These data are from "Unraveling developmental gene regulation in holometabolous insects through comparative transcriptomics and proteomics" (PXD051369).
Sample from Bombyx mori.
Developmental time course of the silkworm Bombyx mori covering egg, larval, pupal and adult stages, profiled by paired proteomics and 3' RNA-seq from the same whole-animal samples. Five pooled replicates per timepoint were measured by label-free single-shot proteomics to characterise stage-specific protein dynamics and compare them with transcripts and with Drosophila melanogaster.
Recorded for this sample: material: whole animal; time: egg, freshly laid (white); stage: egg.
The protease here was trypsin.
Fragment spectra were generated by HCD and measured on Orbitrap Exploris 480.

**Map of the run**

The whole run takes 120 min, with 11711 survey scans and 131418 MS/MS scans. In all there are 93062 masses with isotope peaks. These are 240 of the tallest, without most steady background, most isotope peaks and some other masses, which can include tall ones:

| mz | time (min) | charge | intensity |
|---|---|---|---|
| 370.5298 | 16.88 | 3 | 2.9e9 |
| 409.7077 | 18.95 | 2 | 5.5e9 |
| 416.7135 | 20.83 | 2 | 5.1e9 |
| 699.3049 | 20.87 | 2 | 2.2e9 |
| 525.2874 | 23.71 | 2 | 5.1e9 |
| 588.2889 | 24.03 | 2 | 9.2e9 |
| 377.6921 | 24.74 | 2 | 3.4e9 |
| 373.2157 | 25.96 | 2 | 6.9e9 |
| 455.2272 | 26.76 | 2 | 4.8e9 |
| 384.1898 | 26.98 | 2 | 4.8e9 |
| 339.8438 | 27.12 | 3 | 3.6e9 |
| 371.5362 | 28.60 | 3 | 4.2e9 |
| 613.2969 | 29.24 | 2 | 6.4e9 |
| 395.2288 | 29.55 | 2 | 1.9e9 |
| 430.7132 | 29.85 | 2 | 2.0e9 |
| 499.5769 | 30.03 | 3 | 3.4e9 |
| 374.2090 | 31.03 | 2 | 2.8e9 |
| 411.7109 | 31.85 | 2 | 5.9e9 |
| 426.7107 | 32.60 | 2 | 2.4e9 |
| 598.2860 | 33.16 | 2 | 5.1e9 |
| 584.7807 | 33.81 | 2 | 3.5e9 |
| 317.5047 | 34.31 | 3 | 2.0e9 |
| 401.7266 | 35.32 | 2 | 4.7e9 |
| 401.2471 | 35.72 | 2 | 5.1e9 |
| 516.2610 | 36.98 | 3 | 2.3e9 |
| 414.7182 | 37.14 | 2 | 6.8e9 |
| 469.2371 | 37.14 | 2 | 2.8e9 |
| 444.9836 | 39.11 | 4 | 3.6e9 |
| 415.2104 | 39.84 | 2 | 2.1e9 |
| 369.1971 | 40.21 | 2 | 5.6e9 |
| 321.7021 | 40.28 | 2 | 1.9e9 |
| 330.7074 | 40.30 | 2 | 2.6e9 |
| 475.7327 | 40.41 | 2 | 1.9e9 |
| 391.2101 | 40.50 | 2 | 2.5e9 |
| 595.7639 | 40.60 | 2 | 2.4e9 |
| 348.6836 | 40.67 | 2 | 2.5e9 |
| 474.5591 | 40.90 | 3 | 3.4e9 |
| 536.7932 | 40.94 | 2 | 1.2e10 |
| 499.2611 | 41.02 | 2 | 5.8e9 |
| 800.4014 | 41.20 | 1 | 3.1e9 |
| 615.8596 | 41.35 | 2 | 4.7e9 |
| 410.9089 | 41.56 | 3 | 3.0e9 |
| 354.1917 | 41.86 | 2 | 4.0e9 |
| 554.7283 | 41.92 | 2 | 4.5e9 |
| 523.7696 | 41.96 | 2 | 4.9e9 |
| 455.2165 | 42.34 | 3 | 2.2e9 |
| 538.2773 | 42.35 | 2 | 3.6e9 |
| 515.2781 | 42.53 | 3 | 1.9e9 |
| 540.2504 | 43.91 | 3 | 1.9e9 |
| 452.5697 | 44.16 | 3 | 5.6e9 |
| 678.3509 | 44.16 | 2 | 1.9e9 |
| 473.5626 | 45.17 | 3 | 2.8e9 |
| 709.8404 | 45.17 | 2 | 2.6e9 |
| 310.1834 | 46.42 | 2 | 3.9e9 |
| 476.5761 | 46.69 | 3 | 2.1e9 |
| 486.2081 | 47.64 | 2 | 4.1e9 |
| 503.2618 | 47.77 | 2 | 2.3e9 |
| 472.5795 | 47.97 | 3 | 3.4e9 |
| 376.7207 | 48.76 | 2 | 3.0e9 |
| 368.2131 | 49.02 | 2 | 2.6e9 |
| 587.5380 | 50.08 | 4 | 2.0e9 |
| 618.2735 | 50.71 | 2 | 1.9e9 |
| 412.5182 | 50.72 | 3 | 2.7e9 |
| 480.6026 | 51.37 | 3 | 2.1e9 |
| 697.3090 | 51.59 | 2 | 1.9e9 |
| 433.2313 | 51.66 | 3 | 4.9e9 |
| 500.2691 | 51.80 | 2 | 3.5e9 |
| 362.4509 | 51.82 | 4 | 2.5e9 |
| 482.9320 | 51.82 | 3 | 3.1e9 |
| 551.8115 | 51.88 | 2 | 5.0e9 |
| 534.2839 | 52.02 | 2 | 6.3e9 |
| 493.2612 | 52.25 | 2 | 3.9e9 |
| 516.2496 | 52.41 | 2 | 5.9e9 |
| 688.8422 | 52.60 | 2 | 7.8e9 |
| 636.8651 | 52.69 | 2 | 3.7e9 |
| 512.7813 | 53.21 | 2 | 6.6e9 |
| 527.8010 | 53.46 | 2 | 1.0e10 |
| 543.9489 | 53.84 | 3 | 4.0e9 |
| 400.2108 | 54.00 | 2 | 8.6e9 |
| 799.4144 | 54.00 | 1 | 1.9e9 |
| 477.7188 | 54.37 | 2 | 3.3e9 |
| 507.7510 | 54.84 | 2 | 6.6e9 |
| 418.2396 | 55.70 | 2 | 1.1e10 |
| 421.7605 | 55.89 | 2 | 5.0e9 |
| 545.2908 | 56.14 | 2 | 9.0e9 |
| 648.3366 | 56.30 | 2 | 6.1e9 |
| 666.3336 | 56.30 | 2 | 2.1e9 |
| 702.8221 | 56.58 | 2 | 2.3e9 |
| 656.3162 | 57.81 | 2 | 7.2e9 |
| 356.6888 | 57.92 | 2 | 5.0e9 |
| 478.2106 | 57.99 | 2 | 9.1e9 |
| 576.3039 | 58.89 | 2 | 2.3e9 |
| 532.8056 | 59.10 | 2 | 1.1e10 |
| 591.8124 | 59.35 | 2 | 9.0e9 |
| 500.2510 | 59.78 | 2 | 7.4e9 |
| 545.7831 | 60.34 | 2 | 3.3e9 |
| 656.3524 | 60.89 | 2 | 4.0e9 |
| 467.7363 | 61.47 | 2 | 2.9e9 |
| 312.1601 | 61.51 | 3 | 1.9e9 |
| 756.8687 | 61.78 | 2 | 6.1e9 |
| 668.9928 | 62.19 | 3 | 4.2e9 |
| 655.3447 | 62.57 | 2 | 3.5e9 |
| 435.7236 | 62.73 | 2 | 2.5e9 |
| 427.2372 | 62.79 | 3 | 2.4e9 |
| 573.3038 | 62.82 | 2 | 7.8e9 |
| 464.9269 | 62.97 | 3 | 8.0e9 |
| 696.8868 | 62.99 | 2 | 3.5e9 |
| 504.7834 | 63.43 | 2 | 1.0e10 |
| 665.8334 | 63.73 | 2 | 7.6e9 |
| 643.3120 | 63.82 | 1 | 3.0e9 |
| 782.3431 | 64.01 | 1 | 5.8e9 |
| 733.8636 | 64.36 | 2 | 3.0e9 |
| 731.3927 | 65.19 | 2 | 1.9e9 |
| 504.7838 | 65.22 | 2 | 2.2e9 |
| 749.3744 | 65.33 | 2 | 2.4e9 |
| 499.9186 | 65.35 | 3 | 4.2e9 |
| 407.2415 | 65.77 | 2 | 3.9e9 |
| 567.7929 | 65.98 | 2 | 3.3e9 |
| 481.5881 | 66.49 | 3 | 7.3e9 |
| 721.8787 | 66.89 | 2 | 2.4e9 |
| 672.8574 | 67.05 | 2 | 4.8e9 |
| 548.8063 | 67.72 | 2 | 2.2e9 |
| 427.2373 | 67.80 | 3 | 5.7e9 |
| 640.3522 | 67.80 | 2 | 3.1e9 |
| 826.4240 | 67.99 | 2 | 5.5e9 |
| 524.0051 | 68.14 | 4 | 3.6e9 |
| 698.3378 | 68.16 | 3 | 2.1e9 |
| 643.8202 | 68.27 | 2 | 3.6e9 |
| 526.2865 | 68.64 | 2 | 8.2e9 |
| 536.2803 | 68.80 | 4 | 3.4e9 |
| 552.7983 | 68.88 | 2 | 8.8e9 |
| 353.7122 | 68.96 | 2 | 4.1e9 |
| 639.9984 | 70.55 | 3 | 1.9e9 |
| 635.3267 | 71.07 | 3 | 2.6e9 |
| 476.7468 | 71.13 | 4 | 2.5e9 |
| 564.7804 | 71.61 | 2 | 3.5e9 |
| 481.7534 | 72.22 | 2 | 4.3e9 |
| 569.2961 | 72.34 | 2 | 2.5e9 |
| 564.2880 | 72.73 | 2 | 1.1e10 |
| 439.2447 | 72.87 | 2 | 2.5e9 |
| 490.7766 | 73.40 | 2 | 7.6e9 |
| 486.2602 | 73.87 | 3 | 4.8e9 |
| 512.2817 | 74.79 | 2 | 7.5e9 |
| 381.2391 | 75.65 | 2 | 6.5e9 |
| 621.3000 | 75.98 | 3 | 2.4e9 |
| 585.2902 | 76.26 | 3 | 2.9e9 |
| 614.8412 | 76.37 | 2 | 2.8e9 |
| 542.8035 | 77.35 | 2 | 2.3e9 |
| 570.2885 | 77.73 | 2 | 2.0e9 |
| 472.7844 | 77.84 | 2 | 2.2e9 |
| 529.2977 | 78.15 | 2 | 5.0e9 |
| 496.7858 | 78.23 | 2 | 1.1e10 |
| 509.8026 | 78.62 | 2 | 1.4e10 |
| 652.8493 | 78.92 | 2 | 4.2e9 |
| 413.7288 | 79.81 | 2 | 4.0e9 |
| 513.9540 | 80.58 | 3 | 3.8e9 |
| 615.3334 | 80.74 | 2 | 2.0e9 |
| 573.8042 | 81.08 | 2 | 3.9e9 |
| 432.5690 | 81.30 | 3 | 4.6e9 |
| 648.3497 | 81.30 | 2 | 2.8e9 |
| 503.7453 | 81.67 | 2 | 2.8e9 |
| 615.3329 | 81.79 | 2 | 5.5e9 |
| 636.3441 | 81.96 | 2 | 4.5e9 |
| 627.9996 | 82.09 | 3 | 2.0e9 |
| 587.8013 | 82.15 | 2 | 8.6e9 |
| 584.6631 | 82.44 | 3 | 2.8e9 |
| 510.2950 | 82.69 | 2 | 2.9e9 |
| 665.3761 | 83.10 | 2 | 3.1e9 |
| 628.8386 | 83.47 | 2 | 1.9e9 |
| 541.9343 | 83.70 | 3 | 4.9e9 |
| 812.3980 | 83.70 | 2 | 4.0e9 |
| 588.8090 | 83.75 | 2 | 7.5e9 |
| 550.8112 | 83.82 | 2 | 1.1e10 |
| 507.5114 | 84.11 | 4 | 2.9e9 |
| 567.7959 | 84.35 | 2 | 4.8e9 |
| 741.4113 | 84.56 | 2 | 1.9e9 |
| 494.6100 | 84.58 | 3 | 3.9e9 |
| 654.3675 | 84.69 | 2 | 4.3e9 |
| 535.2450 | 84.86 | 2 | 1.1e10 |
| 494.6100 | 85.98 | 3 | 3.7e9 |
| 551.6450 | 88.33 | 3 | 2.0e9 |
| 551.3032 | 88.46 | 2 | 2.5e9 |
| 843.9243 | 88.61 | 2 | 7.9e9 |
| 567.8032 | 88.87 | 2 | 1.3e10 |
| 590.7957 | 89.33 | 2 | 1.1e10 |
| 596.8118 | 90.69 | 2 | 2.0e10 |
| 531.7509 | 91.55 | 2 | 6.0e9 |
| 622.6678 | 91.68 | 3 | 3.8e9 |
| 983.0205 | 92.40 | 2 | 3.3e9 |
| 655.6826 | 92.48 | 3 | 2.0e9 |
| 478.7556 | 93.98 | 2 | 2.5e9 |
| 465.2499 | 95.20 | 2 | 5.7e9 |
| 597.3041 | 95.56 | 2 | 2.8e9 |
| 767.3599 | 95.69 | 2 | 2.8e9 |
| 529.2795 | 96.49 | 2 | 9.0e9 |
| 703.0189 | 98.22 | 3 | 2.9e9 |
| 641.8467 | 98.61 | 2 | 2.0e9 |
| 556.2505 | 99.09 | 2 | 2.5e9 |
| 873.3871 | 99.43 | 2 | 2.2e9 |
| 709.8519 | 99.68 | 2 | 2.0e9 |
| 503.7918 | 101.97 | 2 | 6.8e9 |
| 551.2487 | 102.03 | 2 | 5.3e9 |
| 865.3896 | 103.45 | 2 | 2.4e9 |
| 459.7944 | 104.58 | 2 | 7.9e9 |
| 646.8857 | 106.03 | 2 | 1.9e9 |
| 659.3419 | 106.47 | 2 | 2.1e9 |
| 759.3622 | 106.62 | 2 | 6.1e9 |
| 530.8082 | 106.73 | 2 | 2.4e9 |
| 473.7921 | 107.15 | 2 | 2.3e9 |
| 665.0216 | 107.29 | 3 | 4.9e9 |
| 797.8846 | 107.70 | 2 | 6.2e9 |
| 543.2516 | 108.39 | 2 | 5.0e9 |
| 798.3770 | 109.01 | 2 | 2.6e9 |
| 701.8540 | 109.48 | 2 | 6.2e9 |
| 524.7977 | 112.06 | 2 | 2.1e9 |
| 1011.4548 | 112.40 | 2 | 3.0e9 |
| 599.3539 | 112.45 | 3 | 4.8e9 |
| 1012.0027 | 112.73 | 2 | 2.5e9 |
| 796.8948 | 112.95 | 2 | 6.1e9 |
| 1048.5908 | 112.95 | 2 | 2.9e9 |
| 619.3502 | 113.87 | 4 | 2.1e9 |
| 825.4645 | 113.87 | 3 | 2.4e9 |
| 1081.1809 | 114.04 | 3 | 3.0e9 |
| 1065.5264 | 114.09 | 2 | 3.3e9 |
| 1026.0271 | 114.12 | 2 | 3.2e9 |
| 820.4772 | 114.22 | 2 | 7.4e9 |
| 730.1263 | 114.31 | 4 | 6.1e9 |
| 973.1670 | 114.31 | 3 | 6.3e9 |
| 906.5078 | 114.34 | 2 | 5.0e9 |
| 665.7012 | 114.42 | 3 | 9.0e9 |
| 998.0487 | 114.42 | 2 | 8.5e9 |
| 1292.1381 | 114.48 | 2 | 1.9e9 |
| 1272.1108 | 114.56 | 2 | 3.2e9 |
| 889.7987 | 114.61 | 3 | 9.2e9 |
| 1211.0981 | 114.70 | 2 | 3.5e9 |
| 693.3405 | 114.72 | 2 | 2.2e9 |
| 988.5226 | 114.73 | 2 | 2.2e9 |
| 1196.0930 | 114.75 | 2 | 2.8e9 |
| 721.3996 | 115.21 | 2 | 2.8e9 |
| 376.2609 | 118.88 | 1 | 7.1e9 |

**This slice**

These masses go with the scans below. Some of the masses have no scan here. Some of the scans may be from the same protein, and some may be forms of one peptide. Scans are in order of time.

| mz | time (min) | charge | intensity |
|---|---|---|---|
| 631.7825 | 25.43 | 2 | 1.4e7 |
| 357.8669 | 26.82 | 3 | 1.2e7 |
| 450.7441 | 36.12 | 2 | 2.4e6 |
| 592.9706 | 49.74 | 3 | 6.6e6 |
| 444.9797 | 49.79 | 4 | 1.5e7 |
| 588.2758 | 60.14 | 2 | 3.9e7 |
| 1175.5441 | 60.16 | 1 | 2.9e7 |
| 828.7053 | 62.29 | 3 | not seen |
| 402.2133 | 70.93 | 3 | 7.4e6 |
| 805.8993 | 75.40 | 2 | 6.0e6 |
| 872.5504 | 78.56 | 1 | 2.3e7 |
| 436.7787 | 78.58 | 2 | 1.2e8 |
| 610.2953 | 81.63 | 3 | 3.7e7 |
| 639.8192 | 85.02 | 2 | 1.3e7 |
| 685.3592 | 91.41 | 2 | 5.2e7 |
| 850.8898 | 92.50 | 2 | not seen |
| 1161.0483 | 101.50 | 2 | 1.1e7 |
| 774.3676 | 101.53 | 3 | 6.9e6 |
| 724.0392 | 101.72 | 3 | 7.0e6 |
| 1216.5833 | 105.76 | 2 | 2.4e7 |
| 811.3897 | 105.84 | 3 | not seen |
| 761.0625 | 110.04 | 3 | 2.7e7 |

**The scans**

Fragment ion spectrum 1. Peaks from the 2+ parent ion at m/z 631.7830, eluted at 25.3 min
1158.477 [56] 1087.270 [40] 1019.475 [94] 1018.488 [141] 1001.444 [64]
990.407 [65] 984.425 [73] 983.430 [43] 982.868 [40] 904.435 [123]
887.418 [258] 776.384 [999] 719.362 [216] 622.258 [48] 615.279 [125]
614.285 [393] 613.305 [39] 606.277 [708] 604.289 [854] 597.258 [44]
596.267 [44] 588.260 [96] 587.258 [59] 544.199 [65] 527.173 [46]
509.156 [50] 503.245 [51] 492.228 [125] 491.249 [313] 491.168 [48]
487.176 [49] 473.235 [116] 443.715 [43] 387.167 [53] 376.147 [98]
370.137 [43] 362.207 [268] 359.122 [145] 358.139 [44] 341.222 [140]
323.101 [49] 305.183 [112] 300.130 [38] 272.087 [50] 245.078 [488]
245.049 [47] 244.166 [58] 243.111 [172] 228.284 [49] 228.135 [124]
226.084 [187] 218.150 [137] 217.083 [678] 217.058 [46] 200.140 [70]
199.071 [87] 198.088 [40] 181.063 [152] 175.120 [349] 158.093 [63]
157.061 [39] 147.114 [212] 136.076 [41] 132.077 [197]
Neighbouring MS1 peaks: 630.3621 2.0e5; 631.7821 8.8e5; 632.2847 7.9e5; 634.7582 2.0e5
Peptide: DENQGIDEGSAK 99%
Protein: Annexin (692381, Q9NL61)
Ion assignments: y8+ (776.38); y6+ (606.28); a2+ (217.08); b2+ (245.08); y5+ (491.25); y4+ (362.21); y9-NH3+ (887.42); y7+ (719.36); y1+ (147.11); int NQ (243.11); b3+ (359.12); y10+ (1018.49); y2+ (218.15); y9+ (904.44); y5-H2O+ (473.24); y3+ (305.18); y2-H2O+ (200.14); b5+ (544.20); b5-NH3+ (527.17); y9-H2O++ (443.72); int NQG (300.13)

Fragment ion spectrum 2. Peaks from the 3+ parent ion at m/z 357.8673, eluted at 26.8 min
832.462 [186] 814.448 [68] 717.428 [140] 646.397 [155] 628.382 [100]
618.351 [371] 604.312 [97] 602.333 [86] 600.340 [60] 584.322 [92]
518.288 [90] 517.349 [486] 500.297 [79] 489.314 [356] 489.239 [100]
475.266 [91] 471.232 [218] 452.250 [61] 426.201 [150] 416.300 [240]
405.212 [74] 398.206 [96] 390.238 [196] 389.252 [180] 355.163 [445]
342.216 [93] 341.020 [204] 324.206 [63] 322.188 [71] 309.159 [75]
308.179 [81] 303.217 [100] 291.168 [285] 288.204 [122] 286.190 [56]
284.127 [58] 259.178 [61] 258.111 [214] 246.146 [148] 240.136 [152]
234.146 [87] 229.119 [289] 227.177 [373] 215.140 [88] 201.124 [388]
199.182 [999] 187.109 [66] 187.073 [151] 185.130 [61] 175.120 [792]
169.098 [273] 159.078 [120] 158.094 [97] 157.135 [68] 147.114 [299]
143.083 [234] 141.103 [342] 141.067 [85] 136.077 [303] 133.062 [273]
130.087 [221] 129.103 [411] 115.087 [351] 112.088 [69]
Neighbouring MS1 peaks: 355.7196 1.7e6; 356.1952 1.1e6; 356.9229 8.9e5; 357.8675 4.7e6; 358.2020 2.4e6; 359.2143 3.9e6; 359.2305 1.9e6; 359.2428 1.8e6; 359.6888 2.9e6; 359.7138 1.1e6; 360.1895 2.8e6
Peptide: PAADAETLRK 99%
Protein: Annexin (692381, Q9NL61)
Ion assignments: y4+ (517.35); b4+ (355.16); y1-H2O+ (129.10); a2+ (141.10); y1+ (147.11); b2+ (169.10); y3+ (416.30); y1-NH3+ (130.09); int AAD (258.11); y7+ (832.46); y5+ (646.40); b3+ (240.14); b5+ (426.20); y6+ (717.43); y5-H2O+ (628.38); y2+ (303.22); a5+ (398.21); R-NH3 immonium (112.09); y7-H2O+ (814.45); y8++ (452.25); y4++ (259.18); y2-NH3+ (286.19)

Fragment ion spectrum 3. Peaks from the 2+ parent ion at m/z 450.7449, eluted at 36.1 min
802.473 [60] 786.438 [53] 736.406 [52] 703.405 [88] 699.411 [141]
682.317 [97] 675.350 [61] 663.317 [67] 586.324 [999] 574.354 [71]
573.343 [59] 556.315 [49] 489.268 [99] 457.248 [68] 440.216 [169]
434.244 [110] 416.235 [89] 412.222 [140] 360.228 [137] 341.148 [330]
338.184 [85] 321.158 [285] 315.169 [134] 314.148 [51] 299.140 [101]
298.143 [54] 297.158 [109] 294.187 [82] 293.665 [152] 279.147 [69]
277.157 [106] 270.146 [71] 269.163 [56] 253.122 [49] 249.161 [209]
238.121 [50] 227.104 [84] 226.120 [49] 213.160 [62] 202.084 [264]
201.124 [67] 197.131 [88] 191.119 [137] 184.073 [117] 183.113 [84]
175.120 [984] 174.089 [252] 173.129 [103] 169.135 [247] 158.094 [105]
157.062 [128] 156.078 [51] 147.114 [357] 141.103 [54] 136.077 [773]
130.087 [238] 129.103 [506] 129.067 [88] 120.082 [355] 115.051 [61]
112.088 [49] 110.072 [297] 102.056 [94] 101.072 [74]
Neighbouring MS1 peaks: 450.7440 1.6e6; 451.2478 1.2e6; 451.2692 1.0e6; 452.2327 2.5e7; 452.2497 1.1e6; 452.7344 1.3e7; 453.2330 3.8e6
Peptide: NSLPENVK 95%
Protein: Eukaryotic translation initiation factor 6 (733105, Q1HQ59)
Ion assignments: y5+ (586.32); y1-H2O+ (129.10); y1+ (147.11); int PEN (341.15); b2+ (202.08); a2+ (174.09); y1-NH3+ (130.09); int PENV (440.22); y5++ (293.67); y6+ (699.41); b4+ (412.22); y3+ (360.23); b3+ (315.17); b2-H2O+ (184.07); b3-H2O+ (297.16); y4+ (489.27); E immonium (102.06); b3-NH3+ (298.14); y7+ (786.44)

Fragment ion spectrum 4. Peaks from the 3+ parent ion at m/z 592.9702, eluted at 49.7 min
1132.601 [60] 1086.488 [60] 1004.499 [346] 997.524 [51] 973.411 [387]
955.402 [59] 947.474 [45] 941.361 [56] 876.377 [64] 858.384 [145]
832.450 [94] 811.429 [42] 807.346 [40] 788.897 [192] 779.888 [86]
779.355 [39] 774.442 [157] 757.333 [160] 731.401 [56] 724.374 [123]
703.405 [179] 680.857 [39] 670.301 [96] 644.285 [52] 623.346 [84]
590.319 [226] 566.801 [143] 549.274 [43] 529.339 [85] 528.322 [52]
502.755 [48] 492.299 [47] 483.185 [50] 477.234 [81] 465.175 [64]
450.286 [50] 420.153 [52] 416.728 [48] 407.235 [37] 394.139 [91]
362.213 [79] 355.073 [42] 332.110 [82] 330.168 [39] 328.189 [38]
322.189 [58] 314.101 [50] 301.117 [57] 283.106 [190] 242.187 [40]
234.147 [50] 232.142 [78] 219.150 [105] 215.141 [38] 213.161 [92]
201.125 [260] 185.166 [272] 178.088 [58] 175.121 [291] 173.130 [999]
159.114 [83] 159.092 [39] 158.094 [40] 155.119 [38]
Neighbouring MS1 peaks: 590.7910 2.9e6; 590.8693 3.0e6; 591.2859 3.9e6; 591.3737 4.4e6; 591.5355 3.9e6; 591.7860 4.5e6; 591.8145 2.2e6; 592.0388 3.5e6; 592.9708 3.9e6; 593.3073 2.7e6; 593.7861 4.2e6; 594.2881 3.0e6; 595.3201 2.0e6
Peptide: SLESDLKGDTSGHFKR 99%
Protein: Annexin (692381, Q9NL61)
Ion assignments: a2+ (173.13); y9+ (1004.50); y1+ (175.12); b2+ (201.13); y14++ (788.90); y10++ (566.80); y13++ (724.37); y7+ (832.45); y14-H2O++ (779.89); y11++ (623.35); int ESD (332.11); y10+ (1132.60); y6+ (731.40); int ESD-H2O (314.10); y3+ (450.29); y9++ (502.76); y7++ (416.73); y8+ (947.47); y1-NH3+ (158.09); int LK (242.19); y12++ (680.86); b3+ (330.17)

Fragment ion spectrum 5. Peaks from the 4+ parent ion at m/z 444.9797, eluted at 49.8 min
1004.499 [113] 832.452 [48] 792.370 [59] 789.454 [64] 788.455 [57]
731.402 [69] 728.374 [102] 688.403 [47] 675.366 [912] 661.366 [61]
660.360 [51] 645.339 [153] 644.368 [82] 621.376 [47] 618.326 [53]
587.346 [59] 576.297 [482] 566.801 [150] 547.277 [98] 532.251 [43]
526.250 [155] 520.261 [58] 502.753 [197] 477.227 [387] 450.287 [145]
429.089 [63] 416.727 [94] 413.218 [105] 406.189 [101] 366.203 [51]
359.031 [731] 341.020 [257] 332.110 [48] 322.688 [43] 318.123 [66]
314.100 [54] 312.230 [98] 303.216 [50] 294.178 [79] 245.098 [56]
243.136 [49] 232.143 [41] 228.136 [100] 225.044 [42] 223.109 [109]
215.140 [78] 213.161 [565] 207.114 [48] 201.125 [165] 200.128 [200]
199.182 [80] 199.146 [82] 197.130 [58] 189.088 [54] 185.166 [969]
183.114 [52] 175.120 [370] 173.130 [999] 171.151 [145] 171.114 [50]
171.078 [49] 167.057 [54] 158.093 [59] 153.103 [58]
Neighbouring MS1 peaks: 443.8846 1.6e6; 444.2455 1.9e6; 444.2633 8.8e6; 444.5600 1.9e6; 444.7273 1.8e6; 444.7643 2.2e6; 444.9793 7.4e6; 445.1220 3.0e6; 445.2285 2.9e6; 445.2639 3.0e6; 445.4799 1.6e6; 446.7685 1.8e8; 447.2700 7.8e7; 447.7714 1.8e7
The same neutral mass as scan 4, at another charge and at about the same time. Recurring here: scan 4's y1+, y3+, y6+, y7+, y7++, y9+, y9++ and y10++.
Peptide: SLESDLKGDTSGHFKR 99%
Protein: Annexin (692381, Q9NL61)
Ion assignments: a2+ (173.13); y1+ (175.12); y9++ (502.75); b2+ (201.13); y10++ (566.80); y3+ (450.29); y9+ (1004.50); y7++ (416.73); y5+ (644.37); y4++ (294.18); y6+ (731.40); y1-NH3+ (158.09); y4+ (587.35); int ESD-H2O (314.10); b2-H2O+ (183.11); y6++ (366.20); y2+ (303.22); y7+ (832.45); int ESD (332.11); y5++ (322.69)

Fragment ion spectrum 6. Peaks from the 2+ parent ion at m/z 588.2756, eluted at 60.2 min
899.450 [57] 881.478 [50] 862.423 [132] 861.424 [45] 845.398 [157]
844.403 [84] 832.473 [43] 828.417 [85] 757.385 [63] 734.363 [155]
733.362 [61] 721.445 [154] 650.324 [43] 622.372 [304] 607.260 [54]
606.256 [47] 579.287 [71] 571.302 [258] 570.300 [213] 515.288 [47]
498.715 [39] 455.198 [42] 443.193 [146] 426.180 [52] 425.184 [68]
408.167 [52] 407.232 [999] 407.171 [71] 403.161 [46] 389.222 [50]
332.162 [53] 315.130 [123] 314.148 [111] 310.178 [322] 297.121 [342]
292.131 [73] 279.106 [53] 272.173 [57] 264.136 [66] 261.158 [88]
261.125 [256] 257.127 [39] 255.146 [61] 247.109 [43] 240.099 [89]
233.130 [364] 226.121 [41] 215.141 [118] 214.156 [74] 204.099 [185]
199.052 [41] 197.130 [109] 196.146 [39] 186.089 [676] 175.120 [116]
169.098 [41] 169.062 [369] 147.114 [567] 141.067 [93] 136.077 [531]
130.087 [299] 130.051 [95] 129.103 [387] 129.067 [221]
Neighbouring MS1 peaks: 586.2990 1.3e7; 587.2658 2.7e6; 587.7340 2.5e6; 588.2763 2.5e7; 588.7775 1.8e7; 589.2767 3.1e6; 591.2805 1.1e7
Peptide: [Acetyl]-SGQQYYPYK 99%
Protein: Annexin (692381, Q9NL61)
Ion assignments: y3+ (407.23); int GQ (186.09); y1+ (147.11); Y immonium (136.08); y1-H2O+ (129.10); b2-H2O+ (169.06); int YP-CO (233.13); b3-H2O+ (297.12); y2+ (310.18); y1-NH3+ (130.09); int YP (261.13); y4+ (570.30); b4+ (443.19); b3+ (315.13); int GQQ (314.15); b1+ (130.05); int QY (292.13); b4-H2O+ (425.18); int QY-CO (264.14); y5+ (733.36); y3-H2O+ (389.22); b5+ (606.26); y6+ (861.42); int QYY (455.20); int QQ (257.13)

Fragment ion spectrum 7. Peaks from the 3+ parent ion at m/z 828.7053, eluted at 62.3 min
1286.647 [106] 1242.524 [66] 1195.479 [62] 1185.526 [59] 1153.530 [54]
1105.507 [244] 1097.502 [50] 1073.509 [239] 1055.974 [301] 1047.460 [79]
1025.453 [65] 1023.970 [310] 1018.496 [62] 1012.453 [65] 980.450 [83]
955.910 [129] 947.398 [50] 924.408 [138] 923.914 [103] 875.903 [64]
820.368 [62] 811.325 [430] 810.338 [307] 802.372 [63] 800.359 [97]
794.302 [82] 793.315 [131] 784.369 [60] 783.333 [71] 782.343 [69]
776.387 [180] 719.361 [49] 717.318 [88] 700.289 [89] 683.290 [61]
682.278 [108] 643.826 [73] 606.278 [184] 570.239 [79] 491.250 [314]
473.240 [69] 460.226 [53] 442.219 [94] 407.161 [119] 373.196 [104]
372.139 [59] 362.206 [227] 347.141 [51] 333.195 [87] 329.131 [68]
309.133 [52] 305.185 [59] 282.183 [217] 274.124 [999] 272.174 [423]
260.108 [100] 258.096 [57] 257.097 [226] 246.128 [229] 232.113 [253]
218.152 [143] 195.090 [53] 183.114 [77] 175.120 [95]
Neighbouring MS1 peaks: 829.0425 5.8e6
Peptide: LC[Carbamidomethyl]VSLC[Carbamidomethyl]M[Oxidation]ANRDENQGIDEGSAK as its M+1 isotope 99%
Protein: Annexin (692381, Q9NL61)
Ion assignments: b2+ (274.12); y5+ (491.25); y19-CH4SO++ (1023.97); y19++ (1055.97); int C[Carbamidomethyl]V-CO (232.11); y20++ (1105.51); y20-CH4SO++ (1073.51); y5++ (246.13); y4+ (362.21); y6+ (606.28); y8+ (776.39); y2+ (218.15); y17-CH4SO++ iso1 (924.41); y17++ (955.91); b3+ (373.20); y17-CH4SO++ (923.91); int C[Carbamidomethyl]V (260.11); b4-H2O+ (442.22); y18-CH4SO++ (980.45); b9-H2O+ (1047.46); y5-H2O+ (473.24); int C[Carbamidomethyl]VS-H2O (329.13); y18++ (1012.45); y16++ (875.90); y15++ (802.37); y10+ (1018.50); y3+ (305.19); y21++ (1185.53); b4+ (460.23); int C[Carbamidomethyl]VS (347.14); y17-NH3++ (947.40); y7+ (719.36)

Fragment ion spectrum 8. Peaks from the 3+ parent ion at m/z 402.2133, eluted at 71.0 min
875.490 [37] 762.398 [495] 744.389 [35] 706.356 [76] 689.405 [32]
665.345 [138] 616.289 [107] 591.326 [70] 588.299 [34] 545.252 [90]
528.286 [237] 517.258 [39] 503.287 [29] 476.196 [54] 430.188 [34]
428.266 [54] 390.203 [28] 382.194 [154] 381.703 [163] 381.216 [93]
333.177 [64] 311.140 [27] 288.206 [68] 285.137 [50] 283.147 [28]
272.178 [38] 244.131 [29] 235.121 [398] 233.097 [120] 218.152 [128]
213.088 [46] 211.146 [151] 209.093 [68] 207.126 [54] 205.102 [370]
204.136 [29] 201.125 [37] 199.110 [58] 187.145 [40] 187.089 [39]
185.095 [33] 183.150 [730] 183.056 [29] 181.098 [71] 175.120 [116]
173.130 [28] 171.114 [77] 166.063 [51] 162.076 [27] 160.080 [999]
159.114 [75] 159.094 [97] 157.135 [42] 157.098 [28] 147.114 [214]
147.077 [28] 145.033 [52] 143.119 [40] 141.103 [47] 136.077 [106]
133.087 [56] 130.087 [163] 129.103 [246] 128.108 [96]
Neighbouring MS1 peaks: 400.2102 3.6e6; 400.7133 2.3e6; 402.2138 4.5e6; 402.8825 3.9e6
Peptide: MTPLPHFYAK 99%
Protein: Annexin (692381, Q9NL61)
Ion assignments: y6+ (762.40); a2+ (205.10); y1-H2O+ (129.10); y4+ (528.29); y1+ (147.11); y1-NH3+ (130.09); y6++ (381.70); y5+ (665.35); y2+ (218.15); b2+ (233.10); int PHFYA (616.29); Y immonium (136.08); y3+ (381.22); int PHFY (545.25); y5++ (333.18); y2-NH3+ (201.13); y7+ (875.49)

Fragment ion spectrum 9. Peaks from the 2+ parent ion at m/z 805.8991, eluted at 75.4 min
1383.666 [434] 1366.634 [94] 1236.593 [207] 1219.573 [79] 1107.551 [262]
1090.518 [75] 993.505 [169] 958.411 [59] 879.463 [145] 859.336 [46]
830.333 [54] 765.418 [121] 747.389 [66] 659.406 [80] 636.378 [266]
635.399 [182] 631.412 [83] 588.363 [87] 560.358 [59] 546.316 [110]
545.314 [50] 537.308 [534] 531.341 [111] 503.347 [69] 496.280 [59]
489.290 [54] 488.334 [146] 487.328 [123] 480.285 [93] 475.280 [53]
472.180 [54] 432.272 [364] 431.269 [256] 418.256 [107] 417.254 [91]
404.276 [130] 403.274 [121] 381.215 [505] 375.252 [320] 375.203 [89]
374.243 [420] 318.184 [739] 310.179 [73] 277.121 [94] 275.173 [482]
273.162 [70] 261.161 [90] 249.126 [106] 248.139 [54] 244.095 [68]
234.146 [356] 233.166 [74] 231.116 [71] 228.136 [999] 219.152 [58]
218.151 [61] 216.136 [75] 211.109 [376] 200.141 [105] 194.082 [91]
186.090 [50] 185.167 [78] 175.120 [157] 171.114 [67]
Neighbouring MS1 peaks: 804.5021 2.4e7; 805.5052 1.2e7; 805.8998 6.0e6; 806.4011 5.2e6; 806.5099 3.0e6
Peptide: VQFENNNEVGVFSK 99%
Protein: Eukaryotic translation initiation factor 6 (733105, Q1HQ59)
Ion assignments: b2+ (228.14); y5+ (537.31); y3+ (381.22); y12+ (1383.67); b2-NH3+ (211.11); y2+ (234.15); y6+ (636.38); y10+ (1107.55); y11+ (1236.59); y9+ (993.51); y8+ (879.46); y7+ (765.42); int FE-CO (249.13); a2+ (200.14); y12-NH3+ (1366.63); int FE (277.12); y4+ (480.29); b3+ (375.20); y11-NH3+ (1219.57); y2-H2O+ (216.14); y10-NH3+ (1090.52); int EN (244.10); int ENNN (472.18)

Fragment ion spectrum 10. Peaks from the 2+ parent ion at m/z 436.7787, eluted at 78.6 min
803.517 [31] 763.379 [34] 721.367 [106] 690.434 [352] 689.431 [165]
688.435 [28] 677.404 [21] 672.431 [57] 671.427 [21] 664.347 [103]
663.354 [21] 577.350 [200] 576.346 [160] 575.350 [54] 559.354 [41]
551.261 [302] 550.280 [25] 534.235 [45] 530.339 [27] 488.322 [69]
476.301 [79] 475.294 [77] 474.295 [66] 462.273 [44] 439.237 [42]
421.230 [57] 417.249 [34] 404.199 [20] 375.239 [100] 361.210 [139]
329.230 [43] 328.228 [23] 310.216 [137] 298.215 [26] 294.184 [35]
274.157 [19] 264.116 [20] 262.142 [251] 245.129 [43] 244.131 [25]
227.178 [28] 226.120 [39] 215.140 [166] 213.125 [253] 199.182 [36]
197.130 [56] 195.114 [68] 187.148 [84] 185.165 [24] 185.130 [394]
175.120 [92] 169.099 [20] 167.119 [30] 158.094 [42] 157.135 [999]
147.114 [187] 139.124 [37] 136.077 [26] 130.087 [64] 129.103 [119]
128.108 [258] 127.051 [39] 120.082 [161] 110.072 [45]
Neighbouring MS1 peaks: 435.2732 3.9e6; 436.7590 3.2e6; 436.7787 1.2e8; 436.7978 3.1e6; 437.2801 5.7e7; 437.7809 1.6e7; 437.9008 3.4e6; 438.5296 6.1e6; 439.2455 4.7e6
Peptide: ALLTLVDK 99%
Protein: Annexin (692381, Q9NL61)
Ion assignments: a2+ (157.14); b2+ (185.13); y2+ (262.14); y1+ (147.11); y3+ (361.21); int LLT-H2O (310.22); y1-H2O+ (129.10); y4+ (474.30); y1-NH3+ (130.09); y5+ (575.35); b2-H2O+ (167.12); y6+ (688.44); b3+ (298.22); y2-H2O+ (244.13); int LLT (328.23)

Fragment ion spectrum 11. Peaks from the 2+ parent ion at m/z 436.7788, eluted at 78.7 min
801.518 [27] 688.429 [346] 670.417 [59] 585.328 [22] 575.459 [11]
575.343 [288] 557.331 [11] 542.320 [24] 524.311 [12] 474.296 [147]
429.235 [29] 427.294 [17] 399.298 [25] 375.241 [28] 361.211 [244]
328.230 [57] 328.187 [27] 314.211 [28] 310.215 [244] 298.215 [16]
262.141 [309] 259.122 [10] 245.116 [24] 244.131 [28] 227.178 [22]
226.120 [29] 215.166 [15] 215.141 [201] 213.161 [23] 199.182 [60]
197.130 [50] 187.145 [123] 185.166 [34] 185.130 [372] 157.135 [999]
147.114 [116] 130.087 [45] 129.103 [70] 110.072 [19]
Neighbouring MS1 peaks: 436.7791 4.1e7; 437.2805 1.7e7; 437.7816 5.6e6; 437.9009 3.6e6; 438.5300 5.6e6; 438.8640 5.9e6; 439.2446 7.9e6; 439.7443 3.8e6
Same precursor as scan 10 and at about the same time. Recurring here: that scan's b2+, b3+, y1+, y2+, y3+, y4+, y5+ and y6+.
Peptide: ALLTLVDK 99%
Protein: Annexin (692381, Q9NL61)
Ion assignments: a2+ (157.14); b2+ (185.13); y6+ (688.43); y2+ (262.14); y5+ (575.34); y3+ (361.21); int LT (215.14); y4+ (474.30); int LT-CO (187.15); y1+ (147.11); y1-H2O+ (129.10); int LL-CO (199.18); y6-H2O+ (670.42); int LT-H2O (197.13); y1-NH3+ (130.09); int LV-CO (185.17); int TLVD (429.24); y2-H2O+ (244.13); int TLV (314.21); y7+ (801.52); int LVD (328.19); y2-NH3+ (245.12); int LV (213.16); int LL (227.18); int LTLV (427.29); b3+ (298.22); y5-H2O+ (557.33)

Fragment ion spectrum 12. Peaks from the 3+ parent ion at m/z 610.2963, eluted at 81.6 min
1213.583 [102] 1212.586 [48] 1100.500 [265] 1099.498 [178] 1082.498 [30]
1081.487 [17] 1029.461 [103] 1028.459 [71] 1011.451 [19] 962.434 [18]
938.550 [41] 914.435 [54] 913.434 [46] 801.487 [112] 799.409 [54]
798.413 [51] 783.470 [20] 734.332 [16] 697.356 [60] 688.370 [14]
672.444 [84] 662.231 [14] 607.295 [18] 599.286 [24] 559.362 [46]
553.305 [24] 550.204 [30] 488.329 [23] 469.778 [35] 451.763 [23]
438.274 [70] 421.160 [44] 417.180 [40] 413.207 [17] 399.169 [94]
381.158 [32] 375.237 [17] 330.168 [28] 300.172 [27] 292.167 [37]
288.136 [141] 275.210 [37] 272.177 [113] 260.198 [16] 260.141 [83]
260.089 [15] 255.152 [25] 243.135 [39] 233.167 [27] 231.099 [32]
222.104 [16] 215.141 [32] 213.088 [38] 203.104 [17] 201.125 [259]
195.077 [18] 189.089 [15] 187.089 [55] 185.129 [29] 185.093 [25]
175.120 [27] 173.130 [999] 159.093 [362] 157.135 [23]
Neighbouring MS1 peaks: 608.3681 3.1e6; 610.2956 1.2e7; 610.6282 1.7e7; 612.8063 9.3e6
Peptide: SLETWIADDTSGDYKK 99%
Protein: Annexin (692381, Q9NL61)
Ion assignments: a2+ (173.13); W immonium (159.09); b2+ (201.13); y10+ (1099.50); int TW (288.14); int WI-CO (272.18); int ETW-H2O (399.17); int TW-CO (260.14); y9+ (1028.46); y3+ (438.27); y6+ (697.36); y8+ iso1 (914.44); y11+ (1212.59); y8+ (913.43); int ETW (417.18); int LE (243.14); int ET-H2O (213.09); int YK (292.17); y2+ (275.21); int ET (231.10); int LE-CO (215.14); int IA (185.13); b3+ (330.17); int WI (300.17); y4+ (553.31); b5-H2O+ (599.29); int IA-CO (157.14); int ET-CO (203.10); b4-H2O+ (413.21); y10-H2O+ (1081.49); int SGD (260.09); int TS (189.09)

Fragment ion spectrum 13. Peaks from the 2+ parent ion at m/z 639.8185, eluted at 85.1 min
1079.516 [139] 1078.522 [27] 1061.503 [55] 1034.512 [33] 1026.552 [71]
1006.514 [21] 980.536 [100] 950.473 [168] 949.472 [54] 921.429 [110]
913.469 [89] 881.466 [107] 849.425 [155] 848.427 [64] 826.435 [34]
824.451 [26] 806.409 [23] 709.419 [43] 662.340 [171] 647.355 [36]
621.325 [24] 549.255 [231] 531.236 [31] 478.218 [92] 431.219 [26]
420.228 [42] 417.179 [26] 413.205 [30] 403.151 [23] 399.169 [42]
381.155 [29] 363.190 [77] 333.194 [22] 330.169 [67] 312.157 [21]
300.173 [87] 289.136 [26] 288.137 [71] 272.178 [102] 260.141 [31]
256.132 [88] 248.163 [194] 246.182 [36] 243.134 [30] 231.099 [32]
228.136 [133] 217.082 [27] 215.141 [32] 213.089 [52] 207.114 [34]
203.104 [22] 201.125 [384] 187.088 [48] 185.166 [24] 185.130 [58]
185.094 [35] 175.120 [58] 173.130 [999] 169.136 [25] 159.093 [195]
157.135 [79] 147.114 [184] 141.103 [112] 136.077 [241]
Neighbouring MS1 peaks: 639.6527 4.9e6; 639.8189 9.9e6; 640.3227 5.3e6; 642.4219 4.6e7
Peptide: SLETWIADDTK 99%
Protein: a variant or close relative of Annexin (692381, Q9NL61)
Ion assignments: a2+ (173.13); b2+ (201.13); y5+ (549.26); W immonium (159.09); y2+ (248.16); y1+ (147.11); y6+ (662.34); int WI-CO (272.18); y4+ (478.22); int WI (300.17); int IA-CO (157.14); y3+ (363.19); int TW (288.14); b3+ (330.17); y7+ (848.43); int IA (185.13); y8+ (949.47); int ET-H2O (213.09); int ETW-H2O (399.17); int LE-CO (215.14); int ET (231.10); int TW-CO (260.14); b4-H2O+ (413.21); int LE (243.13); y9+ (1078.52); int DT (217.08); int ETW (417.18); b4+ (431.22); int ADDT (403.15); int ET-CO (203.10); b3-H2O+ (312.16)

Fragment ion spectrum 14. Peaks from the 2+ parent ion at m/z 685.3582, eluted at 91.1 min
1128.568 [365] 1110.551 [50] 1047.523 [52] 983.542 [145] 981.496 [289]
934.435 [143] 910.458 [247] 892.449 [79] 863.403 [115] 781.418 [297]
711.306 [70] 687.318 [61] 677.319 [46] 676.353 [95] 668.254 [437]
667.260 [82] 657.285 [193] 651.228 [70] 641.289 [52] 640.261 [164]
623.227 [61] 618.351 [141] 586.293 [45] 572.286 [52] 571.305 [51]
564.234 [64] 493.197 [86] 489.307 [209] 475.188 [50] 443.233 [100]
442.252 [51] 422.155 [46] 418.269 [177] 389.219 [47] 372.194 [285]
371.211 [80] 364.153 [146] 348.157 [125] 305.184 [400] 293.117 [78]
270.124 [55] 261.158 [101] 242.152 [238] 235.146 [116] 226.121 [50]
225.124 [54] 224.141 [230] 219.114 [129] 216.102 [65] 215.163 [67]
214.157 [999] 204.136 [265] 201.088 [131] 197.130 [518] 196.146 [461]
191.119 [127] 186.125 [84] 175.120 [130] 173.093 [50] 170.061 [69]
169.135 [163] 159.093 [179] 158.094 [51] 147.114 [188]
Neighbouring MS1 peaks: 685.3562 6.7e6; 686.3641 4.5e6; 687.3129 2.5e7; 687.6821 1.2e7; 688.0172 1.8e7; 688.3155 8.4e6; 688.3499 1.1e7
Peptide: QIFAEYEALTGK 99%
Protein: Annexin (692381, Q9NL61)
Ion assignments: a2+ (214.16); y3+ (305.18); y10+ (1128.57); y7+ (781.42); y9+ (981.50); b3-NH3+ (372.19); y2+ (204.14); y8+ (910.46); b2+ (242.15); b2-H2O+ (224.14); y5+ (489.31); y1+ (147.11); y4+ (418.27); int AEY (364.15); b8-H2O+ (934.44); y6+ (618.35); int AE (201.09); int FA (219.11); int FA-CO (191.12); int FAE (348.16); b7-H2O+ (863.40); b4-NH3+ (443.23); precursor-H2O++ (676.35); int AEYE (493.20); y2-H2O+ (186.13); b3-H2O+ (371.21); y8-H2O+ (892.45); int EY (293.12); b2-NH3+ (225.12); b9-H2O+ (1047.52); b4-H2O+ (442.25); int AE-CO (173.09); y10-H2O+ (1110.55); b3+ (389.22)

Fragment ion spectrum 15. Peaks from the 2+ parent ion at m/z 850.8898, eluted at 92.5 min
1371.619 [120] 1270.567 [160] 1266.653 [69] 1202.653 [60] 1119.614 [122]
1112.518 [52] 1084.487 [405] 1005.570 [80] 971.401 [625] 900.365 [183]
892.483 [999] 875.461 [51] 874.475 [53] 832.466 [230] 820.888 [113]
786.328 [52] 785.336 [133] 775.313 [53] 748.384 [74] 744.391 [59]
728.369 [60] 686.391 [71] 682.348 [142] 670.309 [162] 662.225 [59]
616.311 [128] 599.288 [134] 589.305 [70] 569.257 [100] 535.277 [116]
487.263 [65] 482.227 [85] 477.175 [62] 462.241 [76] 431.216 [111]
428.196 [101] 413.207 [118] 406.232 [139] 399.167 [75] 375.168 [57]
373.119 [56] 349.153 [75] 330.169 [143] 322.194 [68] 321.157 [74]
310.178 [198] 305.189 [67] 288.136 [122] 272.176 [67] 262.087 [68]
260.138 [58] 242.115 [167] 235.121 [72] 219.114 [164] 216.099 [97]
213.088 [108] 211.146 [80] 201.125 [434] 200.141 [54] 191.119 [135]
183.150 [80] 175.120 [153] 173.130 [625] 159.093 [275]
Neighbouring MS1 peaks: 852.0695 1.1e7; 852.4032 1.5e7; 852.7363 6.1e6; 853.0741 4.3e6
Compared with scan 12, the neutral mass is about 128.10 Da lighter. Shared peaks include that scan's b2+ and b3+. Moved by the same mass: scan 12's y3+ to 310.18 (y2+ here), y6+ to 569.26 (y5+ here), y8+ to 785.34 (y7+ here), y9+ to 900.37 (y8+ here), y10+ to 971.40 (y9+ here).
Peptide: SLETWIADDTSGDYK 99%
Protein: Annexin (692381, Q9NL61)
Ion assignments: y9+ (971.40); a2+ (173.13); b2+ (201.13); y10+ (1084.49); W immonium (159.09); y2+ (310.18); y8+ (900.37); y6+ (670.31); y11+ (1270.57); b3+ (330.17); b5-H2O+ (599.29); y7+ (785.34); int TW (288.14); y12+ (1371.62); b4-H2O+ (413.21); b4+ (431.22); y5+ (569.26); y4+ (482.23)

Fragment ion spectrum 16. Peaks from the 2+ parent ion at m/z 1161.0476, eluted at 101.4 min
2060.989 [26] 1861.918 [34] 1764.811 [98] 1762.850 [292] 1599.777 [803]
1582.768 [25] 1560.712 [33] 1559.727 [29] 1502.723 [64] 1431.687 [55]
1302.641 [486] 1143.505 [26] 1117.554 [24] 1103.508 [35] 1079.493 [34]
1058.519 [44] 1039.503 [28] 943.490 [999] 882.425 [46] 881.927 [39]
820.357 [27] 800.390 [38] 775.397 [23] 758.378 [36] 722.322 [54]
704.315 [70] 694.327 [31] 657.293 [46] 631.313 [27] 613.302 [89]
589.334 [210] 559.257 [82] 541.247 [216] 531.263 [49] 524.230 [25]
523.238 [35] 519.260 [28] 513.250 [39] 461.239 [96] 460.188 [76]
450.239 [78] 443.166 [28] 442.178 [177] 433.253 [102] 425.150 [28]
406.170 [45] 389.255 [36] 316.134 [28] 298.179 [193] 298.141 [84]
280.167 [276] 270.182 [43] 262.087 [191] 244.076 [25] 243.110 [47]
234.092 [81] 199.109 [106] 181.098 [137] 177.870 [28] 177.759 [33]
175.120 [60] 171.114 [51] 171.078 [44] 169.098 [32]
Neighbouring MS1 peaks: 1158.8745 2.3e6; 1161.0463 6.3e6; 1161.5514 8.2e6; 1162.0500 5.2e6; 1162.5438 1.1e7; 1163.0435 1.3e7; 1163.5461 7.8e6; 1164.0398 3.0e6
Peptide: C[Carbamidomethyl]TPTVYPAEPFDPAADAETLR 99%
Protein: Annexin (692381, Q9NL61)
Ion assignments: y9+ (943.49); y15+ (1599.78); y12+ (1302.64); y16+ (1762.85); int PTV-H2O (280.17); b5-H2O+ (541.25); y5+ (589.33); int PTV (298.18); b2+ (262.09); b4-H2O+ (442.18); int TP-H2O (181.10); int TP (199.11); int PTVY (461.24); int PAE (298.14); b5+ (559.26); a2+ (234.09); b4+ (460.19); b6-H2O+ (704.32); y14+ (1502.72); y1+ (175.12); y13+ (1431.69); b6+ (722.32); int TP-CO (171.11); a5+ (531.26); y16++ iso1 (882.43); int PAEPFD (657.29); y10+ (1058.52); y16++ (881.93); y15++ (800.39); y7-NH3+ (758.38); y3+ (389.26); y17+ (1861.92); int PA (169.10); a6+ (694.33); b2-H2O+ (244.08); y7+ (775.40)

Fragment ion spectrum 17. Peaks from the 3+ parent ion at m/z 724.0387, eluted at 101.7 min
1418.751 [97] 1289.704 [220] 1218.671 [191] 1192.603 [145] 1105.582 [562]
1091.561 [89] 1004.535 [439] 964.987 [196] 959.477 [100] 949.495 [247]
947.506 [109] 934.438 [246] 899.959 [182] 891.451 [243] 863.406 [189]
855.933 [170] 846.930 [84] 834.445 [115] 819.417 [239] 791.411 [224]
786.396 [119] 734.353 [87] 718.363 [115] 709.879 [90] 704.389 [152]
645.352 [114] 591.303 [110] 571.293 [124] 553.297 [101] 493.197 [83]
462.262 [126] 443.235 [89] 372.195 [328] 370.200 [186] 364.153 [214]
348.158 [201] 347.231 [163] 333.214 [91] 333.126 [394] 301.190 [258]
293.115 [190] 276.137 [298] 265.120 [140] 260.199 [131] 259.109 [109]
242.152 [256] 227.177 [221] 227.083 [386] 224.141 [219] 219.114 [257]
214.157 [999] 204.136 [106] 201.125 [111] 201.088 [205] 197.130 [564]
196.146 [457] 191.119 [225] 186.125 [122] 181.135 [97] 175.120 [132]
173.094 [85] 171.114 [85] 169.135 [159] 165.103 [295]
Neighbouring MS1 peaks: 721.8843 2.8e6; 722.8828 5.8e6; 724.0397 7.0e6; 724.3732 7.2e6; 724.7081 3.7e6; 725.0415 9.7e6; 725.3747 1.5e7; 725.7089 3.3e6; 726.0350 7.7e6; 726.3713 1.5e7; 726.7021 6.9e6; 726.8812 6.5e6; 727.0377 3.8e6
Compared with scan 14, the neutral mass is about 800.39 Da heavier. Shared peaks include scan 14's b2+. Moved by the same mass: scan 14's y1+ to 947.51 (y8+ here), y2+ to 1004.54 (y9+ here), y3+ to 1105.58 (y10+ here), y4+ to 1218.67 (y11+ here), y5+ to 1289.70 (y12+ here).
Peptide: QIFAEYEALTGKDIEDSIK 99%
Protein: Annexin (692381, Q9NL61)
Ion assignments: a2+ (214.16); y10+ (1105.58); y9+ (1004.54); b3-NH3+ (372.20); int FA (219.11); b2+ (242.15); b8-H2O+ (934.44); y16++ (891.45); y7+ (819.42); int FA-CO (191.12); y14++ (791.41); y12+ (1289.70); b2-H2O+ (224.14); int AEY (364.15); int AE (201.09); int FAE (348.16); y17++ (964.99); y11+ (1218.67); int EY (293.12); b7-H2O+ (863.41); y15++ (855.93); y3+ (347.23); y6+ (704.39); int EY-CO (265.12); y2+ (260.20); y4+ (462.26); b5-H2O+ (571.29); int GK (186.13); precursor-NH3+++ (718.36); y12++ (645.35); int SI (201.13); y5+ (591.30); y8+ (947.51); y10++ (553.30); y13+ (1418.75); y13++ (709.88); b4-NH3+ (443.24); b6-H2O+ (734.35); int AE-CO (173.09); y15-H2O++ (846.93); int AEYE (493.20)

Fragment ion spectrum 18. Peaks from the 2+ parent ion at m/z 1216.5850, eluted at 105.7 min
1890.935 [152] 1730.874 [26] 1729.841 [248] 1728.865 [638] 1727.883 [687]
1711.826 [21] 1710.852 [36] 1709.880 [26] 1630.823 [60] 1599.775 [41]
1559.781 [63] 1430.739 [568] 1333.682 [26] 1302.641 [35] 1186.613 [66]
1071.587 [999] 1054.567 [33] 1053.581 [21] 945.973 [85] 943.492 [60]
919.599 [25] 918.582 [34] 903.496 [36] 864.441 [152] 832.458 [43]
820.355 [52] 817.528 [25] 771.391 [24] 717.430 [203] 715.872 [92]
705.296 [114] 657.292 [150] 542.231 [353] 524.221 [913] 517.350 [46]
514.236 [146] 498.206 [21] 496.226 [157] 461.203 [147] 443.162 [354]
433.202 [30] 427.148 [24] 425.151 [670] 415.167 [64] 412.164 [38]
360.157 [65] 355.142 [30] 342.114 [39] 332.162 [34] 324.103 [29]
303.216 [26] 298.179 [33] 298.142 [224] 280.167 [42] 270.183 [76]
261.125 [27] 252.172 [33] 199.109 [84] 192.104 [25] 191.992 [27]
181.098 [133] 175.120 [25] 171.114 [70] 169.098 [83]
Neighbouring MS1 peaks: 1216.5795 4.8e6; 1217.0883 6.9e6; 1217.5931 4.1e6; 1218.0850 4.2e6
Against scan 2, the neutral mass is about 1360.58 Da heavier. Recurring here: scan 2's y2+, y4+, y6+ and y7+.
Peptide: C[Pyro-carbamidomethyl]TPTVYPAEPFDPAADAETLRK 70%
Protein: Annexin (692381, Q9NL61), if the peptide is right
Ion assignments: y10+ (1071.59); b5-H2O+ (524.22); y16+ (1727.88); b4-H2O+ (425.15); y13+ (1430.74); b4+ (443.16); b5+ (542.23); int PAE (298.14); y6+ (717.43); y16++ (864.44); y17+ (1890.94); int PAEPFD (657.29); int YPAE (461.20); a5+ (514.24); int TP-H2O (181.10); b6+ (705.30); y13++ (715.87); y17++ (945.97); int TP (199.11); int PA (169.10); int TP-CO (171.11); y11+ (1186.61); int PFD (360.16); a4+ (415.17); y14+ (1559.78); y15+ (1630.82); y4+ (517.35); y7+ (832.46); int PTV-H2O (280.17); b3+ (342.11); y8+ (903.50); y16-NH3+ (1710.85); int YPA (332.16); int PTV (298.18); y10-NH3+ (1054.57); b3-H2O+ (324.10); int YP (261.13); y12+ (1333.68); y2+ (303.22); y14-H2O++ (771.39); y10-H2O+ (1053.58)

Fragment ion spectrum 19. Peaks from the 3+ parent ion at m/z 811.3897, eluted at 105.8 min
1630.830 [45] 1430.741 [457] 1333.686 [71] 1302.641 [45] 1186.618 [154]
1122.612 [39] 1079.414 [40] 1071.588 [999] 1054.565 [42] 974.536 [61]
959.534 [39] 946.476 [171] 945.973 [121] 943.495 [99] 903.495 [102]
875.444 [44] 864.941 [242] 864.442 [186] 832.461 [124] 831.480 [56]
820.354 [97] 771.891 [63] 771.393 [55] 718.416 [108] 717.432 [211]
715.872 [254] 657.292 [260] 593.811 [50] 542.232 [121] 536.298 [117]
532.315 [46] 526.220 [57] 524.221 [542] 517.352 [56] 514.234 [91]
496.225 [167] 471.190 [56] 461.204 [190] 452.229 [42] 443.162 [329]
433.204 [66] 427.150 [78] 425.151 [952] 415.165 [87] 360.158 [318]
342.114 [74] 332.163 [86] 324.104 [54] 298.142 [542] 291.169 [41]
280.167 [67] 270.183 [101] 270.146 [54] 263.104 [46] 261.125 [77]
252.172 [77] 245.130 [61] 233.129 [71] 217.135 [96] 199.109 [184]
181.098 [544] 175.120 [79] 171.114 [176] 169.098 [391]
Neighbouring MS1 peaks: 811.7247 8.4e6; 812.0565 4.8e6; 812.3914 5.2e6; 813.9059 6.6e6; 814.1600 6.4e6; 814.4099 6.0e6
Compared with scan 2, this peptide measures about 1360.57 Da heavier. The peaks in common include scan 2's y4+, y6+ and y7+.
Peptide: C[Pyro-carbamidomethyl]TPTVYPAEPFDPAADAETLRK 70%
Protein: Annexin (692381, Q9NL61), if the peptide is right
Ion assignments: y10+ (1071.59); b4-H2O+ (425.15); int TP-H2O (181.10); int PAE (298.14); b5-H2O+ (524.22); y13+ (1430.74); int PA (169.10); b4+ (443.16); int PFD (360.16); int PAEPFD (657.29); y13++ (715.87); y16++ iso1 (864.94); y6+ (717.43); int YPAE (461.20); y16++ (864.44); int TP (199.11); int TP-CO (171.11); y17++ iso1 (946.48); y11+ (1186.62); y7+ (832.46); y17++ (945.97); b5+ (542.23); y10++ (536.30); y8+ (903.50); int PF-CO (217.14); a5+ (514.23); a4+ (415.17); int YPA (332.16); int YP (261.13); b3+ (342.11); y12+ (1333.69); int YP-CO (233.13); y14-H2O++ iso1 (771.89); y9+ (974.54); int PF (245.13); y4+ (517.35); y14-H2O++ (771.39); b3-H2O+ (324.10); y11++ (593.81); int FD (263.10); y15+ (1630.83); y10-NH3+ (1054.57)

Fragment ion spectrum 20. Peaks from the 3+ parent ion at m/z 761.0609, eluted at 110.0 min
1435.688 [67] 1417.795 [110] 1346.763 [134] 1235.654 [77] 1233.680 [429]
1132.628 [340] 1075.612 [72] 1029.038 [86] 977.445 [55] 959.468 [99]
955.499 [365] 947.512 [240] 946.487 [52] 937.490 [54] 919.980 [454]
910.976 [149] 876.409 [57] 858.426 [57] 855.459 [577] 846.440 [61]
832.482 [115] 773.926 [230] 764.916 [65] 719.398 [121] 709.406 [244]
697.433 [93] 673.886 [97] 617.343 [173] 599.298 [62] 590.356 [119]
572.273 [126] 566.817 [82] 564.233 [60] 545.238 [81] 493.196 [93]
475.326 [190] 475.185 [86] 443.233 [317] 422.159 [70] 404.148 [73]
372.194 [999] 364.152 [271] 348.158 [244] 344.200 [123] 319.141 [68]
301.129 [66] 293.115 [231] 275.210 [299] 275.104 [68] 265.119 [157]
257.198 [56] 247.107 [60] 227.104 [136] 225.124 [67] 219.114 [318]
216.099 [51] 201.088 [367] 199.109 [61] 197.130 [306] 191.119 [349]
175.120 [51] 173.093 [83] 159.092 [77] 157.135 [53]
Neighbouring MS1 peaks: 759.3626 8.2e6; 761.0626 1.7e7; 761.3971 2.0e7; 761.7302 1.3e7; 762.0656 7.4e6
Peptide: [Gln->pyro-Glu]-QIFAEYEALTGKDIEDSIKK 99%
Protein: Annexin (692381, Q9NL61)
Ion assignments: b3+ (372.19); y15++ (855.46); y16++ (919.98); y11+ (1233.68); int AE (201.09); y17++ (955.50); int FA-CO (191.12); y10+ (1132.63); int FA (219.11); b4+ (443.23); a2+ (197.13); y2+ (275.21); int AEY (364.15); y13++ (709.41); int FAE (348.16); y8+ (947.51); int EY (293.12); y14++ (773.93); y4+ (475.33); y11++ (617.34); int EY-CO (265.12); y16-H2O++ (910.98); y12+ (1346.76); b5+ (572.27); a3+ (344.20); y6+ (719.40); y5+ (590.36); y7+ (832.48); y13+ (1417.80); y12++ (673.89); int AEYE (493.20); y18++ (1029.04); int AE-CO (173.09); y10++ (566.82); int EYE-H2O (404.15); y9+ (1075.61); int EYE (422.16); int EY-H2O (275.10); b2+ (225.12); y14-H2O++ (764.92); y2-H2O+ (257.20); y17-H2O++ (946.49)

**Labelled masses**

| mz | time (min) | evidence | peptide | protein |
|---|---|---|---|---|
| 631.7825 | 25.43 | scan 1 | DENQGIDEGSAK | Annexin (Q9NL61) |
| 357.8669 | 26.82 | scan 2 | PAADAETLRK | Annexin (Q9NL61) |
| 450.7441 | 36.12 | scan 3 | NSLPENVK | Eukaryotic translation initiation factor 6 (Q1HQ59) |
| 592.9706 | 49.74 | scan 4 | SLESDLKGDTSGHFKR | Annexin (Q9NL61) |
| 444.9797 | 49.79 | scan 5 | SLESDLKGDTSGHFKR | Annexin (Q9NL61) |
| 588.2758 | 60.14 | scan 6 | [Acetyl]-SGQQYYPYK | Annexin (Q9NL61) |
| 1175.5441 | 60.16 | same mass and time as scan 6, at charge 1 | [Acetyl]-SGQQYYPYK | Annexin (Q9NL61) |
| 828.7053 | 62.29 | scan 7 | LC[Carbamidomethyl]VSLC[Carbamidomethyl]M[Oxidation]ANRDENQGIDEGSAK as its M+1 isotope | Annexin (Q9NL61) |
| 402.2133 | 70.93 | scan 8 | MTPLPHFYAK | Annexin (Q9NL61) |
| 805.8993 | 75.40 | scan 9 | VQFENNNEVGVFSK | Eukaryotic translation initiation factor 6 (Q1HQ59) |
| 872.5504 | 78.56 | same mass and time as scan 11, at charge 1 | ALLTLVDK | Annexin (Q9NL61) |
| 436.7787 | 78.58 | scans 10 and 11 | ALLTLVDK | Annexin (Q9NL61) |
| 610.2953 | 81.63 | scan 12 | SLETWIADDTSGDYKK | Annexin (Q9NL61) |
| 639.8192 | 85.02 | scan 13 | SLETWIADDTK | a variant or close relative of Annexin (Q9NL61) |
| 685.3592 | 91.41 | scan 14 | QIFAEYEALTGK | Annexin (Q9NL61) |
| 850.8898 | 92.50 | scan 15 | SLETWIADDTSGDYK | Annexin (Q9NL61) |
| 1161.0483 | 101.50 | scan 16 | C[Carbamidomethyl]TPTVYPAEPFDPAADAETLR | Annexin (Q9NL61) |
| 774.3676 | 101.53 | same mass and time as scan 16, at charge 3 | C[Carbamidomethyl]TPTVYPAEPFDPAADAETLR | Annexin (Q9NL61) |
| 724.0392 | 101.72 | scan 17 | QIFAEYEALTGKDIEDSIK | Annexin (Q9NL61) |
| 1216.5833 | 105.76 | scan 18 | C[Pyro-carbamidomethyl]TPTVYPAEPFDPAADAETLRK (uncertain) | Annexin (Q9NL61), if the peptide is right |
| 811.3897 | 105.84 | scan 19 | C[Pyro-carbamidomethyl]TPTVYPAEPFDPAADAETLRK (uncertain) | Annexin (Q9NL61), if the peptide is right |
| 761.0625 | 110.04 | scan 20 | [Gln->pyro-Glu]-QIFAEYEALTGKDIEDSIKK | Annexin (Q9NL61) |

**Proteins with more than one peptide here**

- Scans 1, 2, 4, 5, 6, 7, 8, 10, 11, 12, 13, 14, 15, 16, 17 and 20: 14 peptides of Annexin (692381, Q9NL61) or of its close relatives. Scans 18 and 19 may belong here too.
- Scans 3 and 9: 2 peptides of Eukaryotic translation initiation factor 6 (733105, Q1HQ59). These scans cover residues 5-18 and 86-93 of its 245 residues.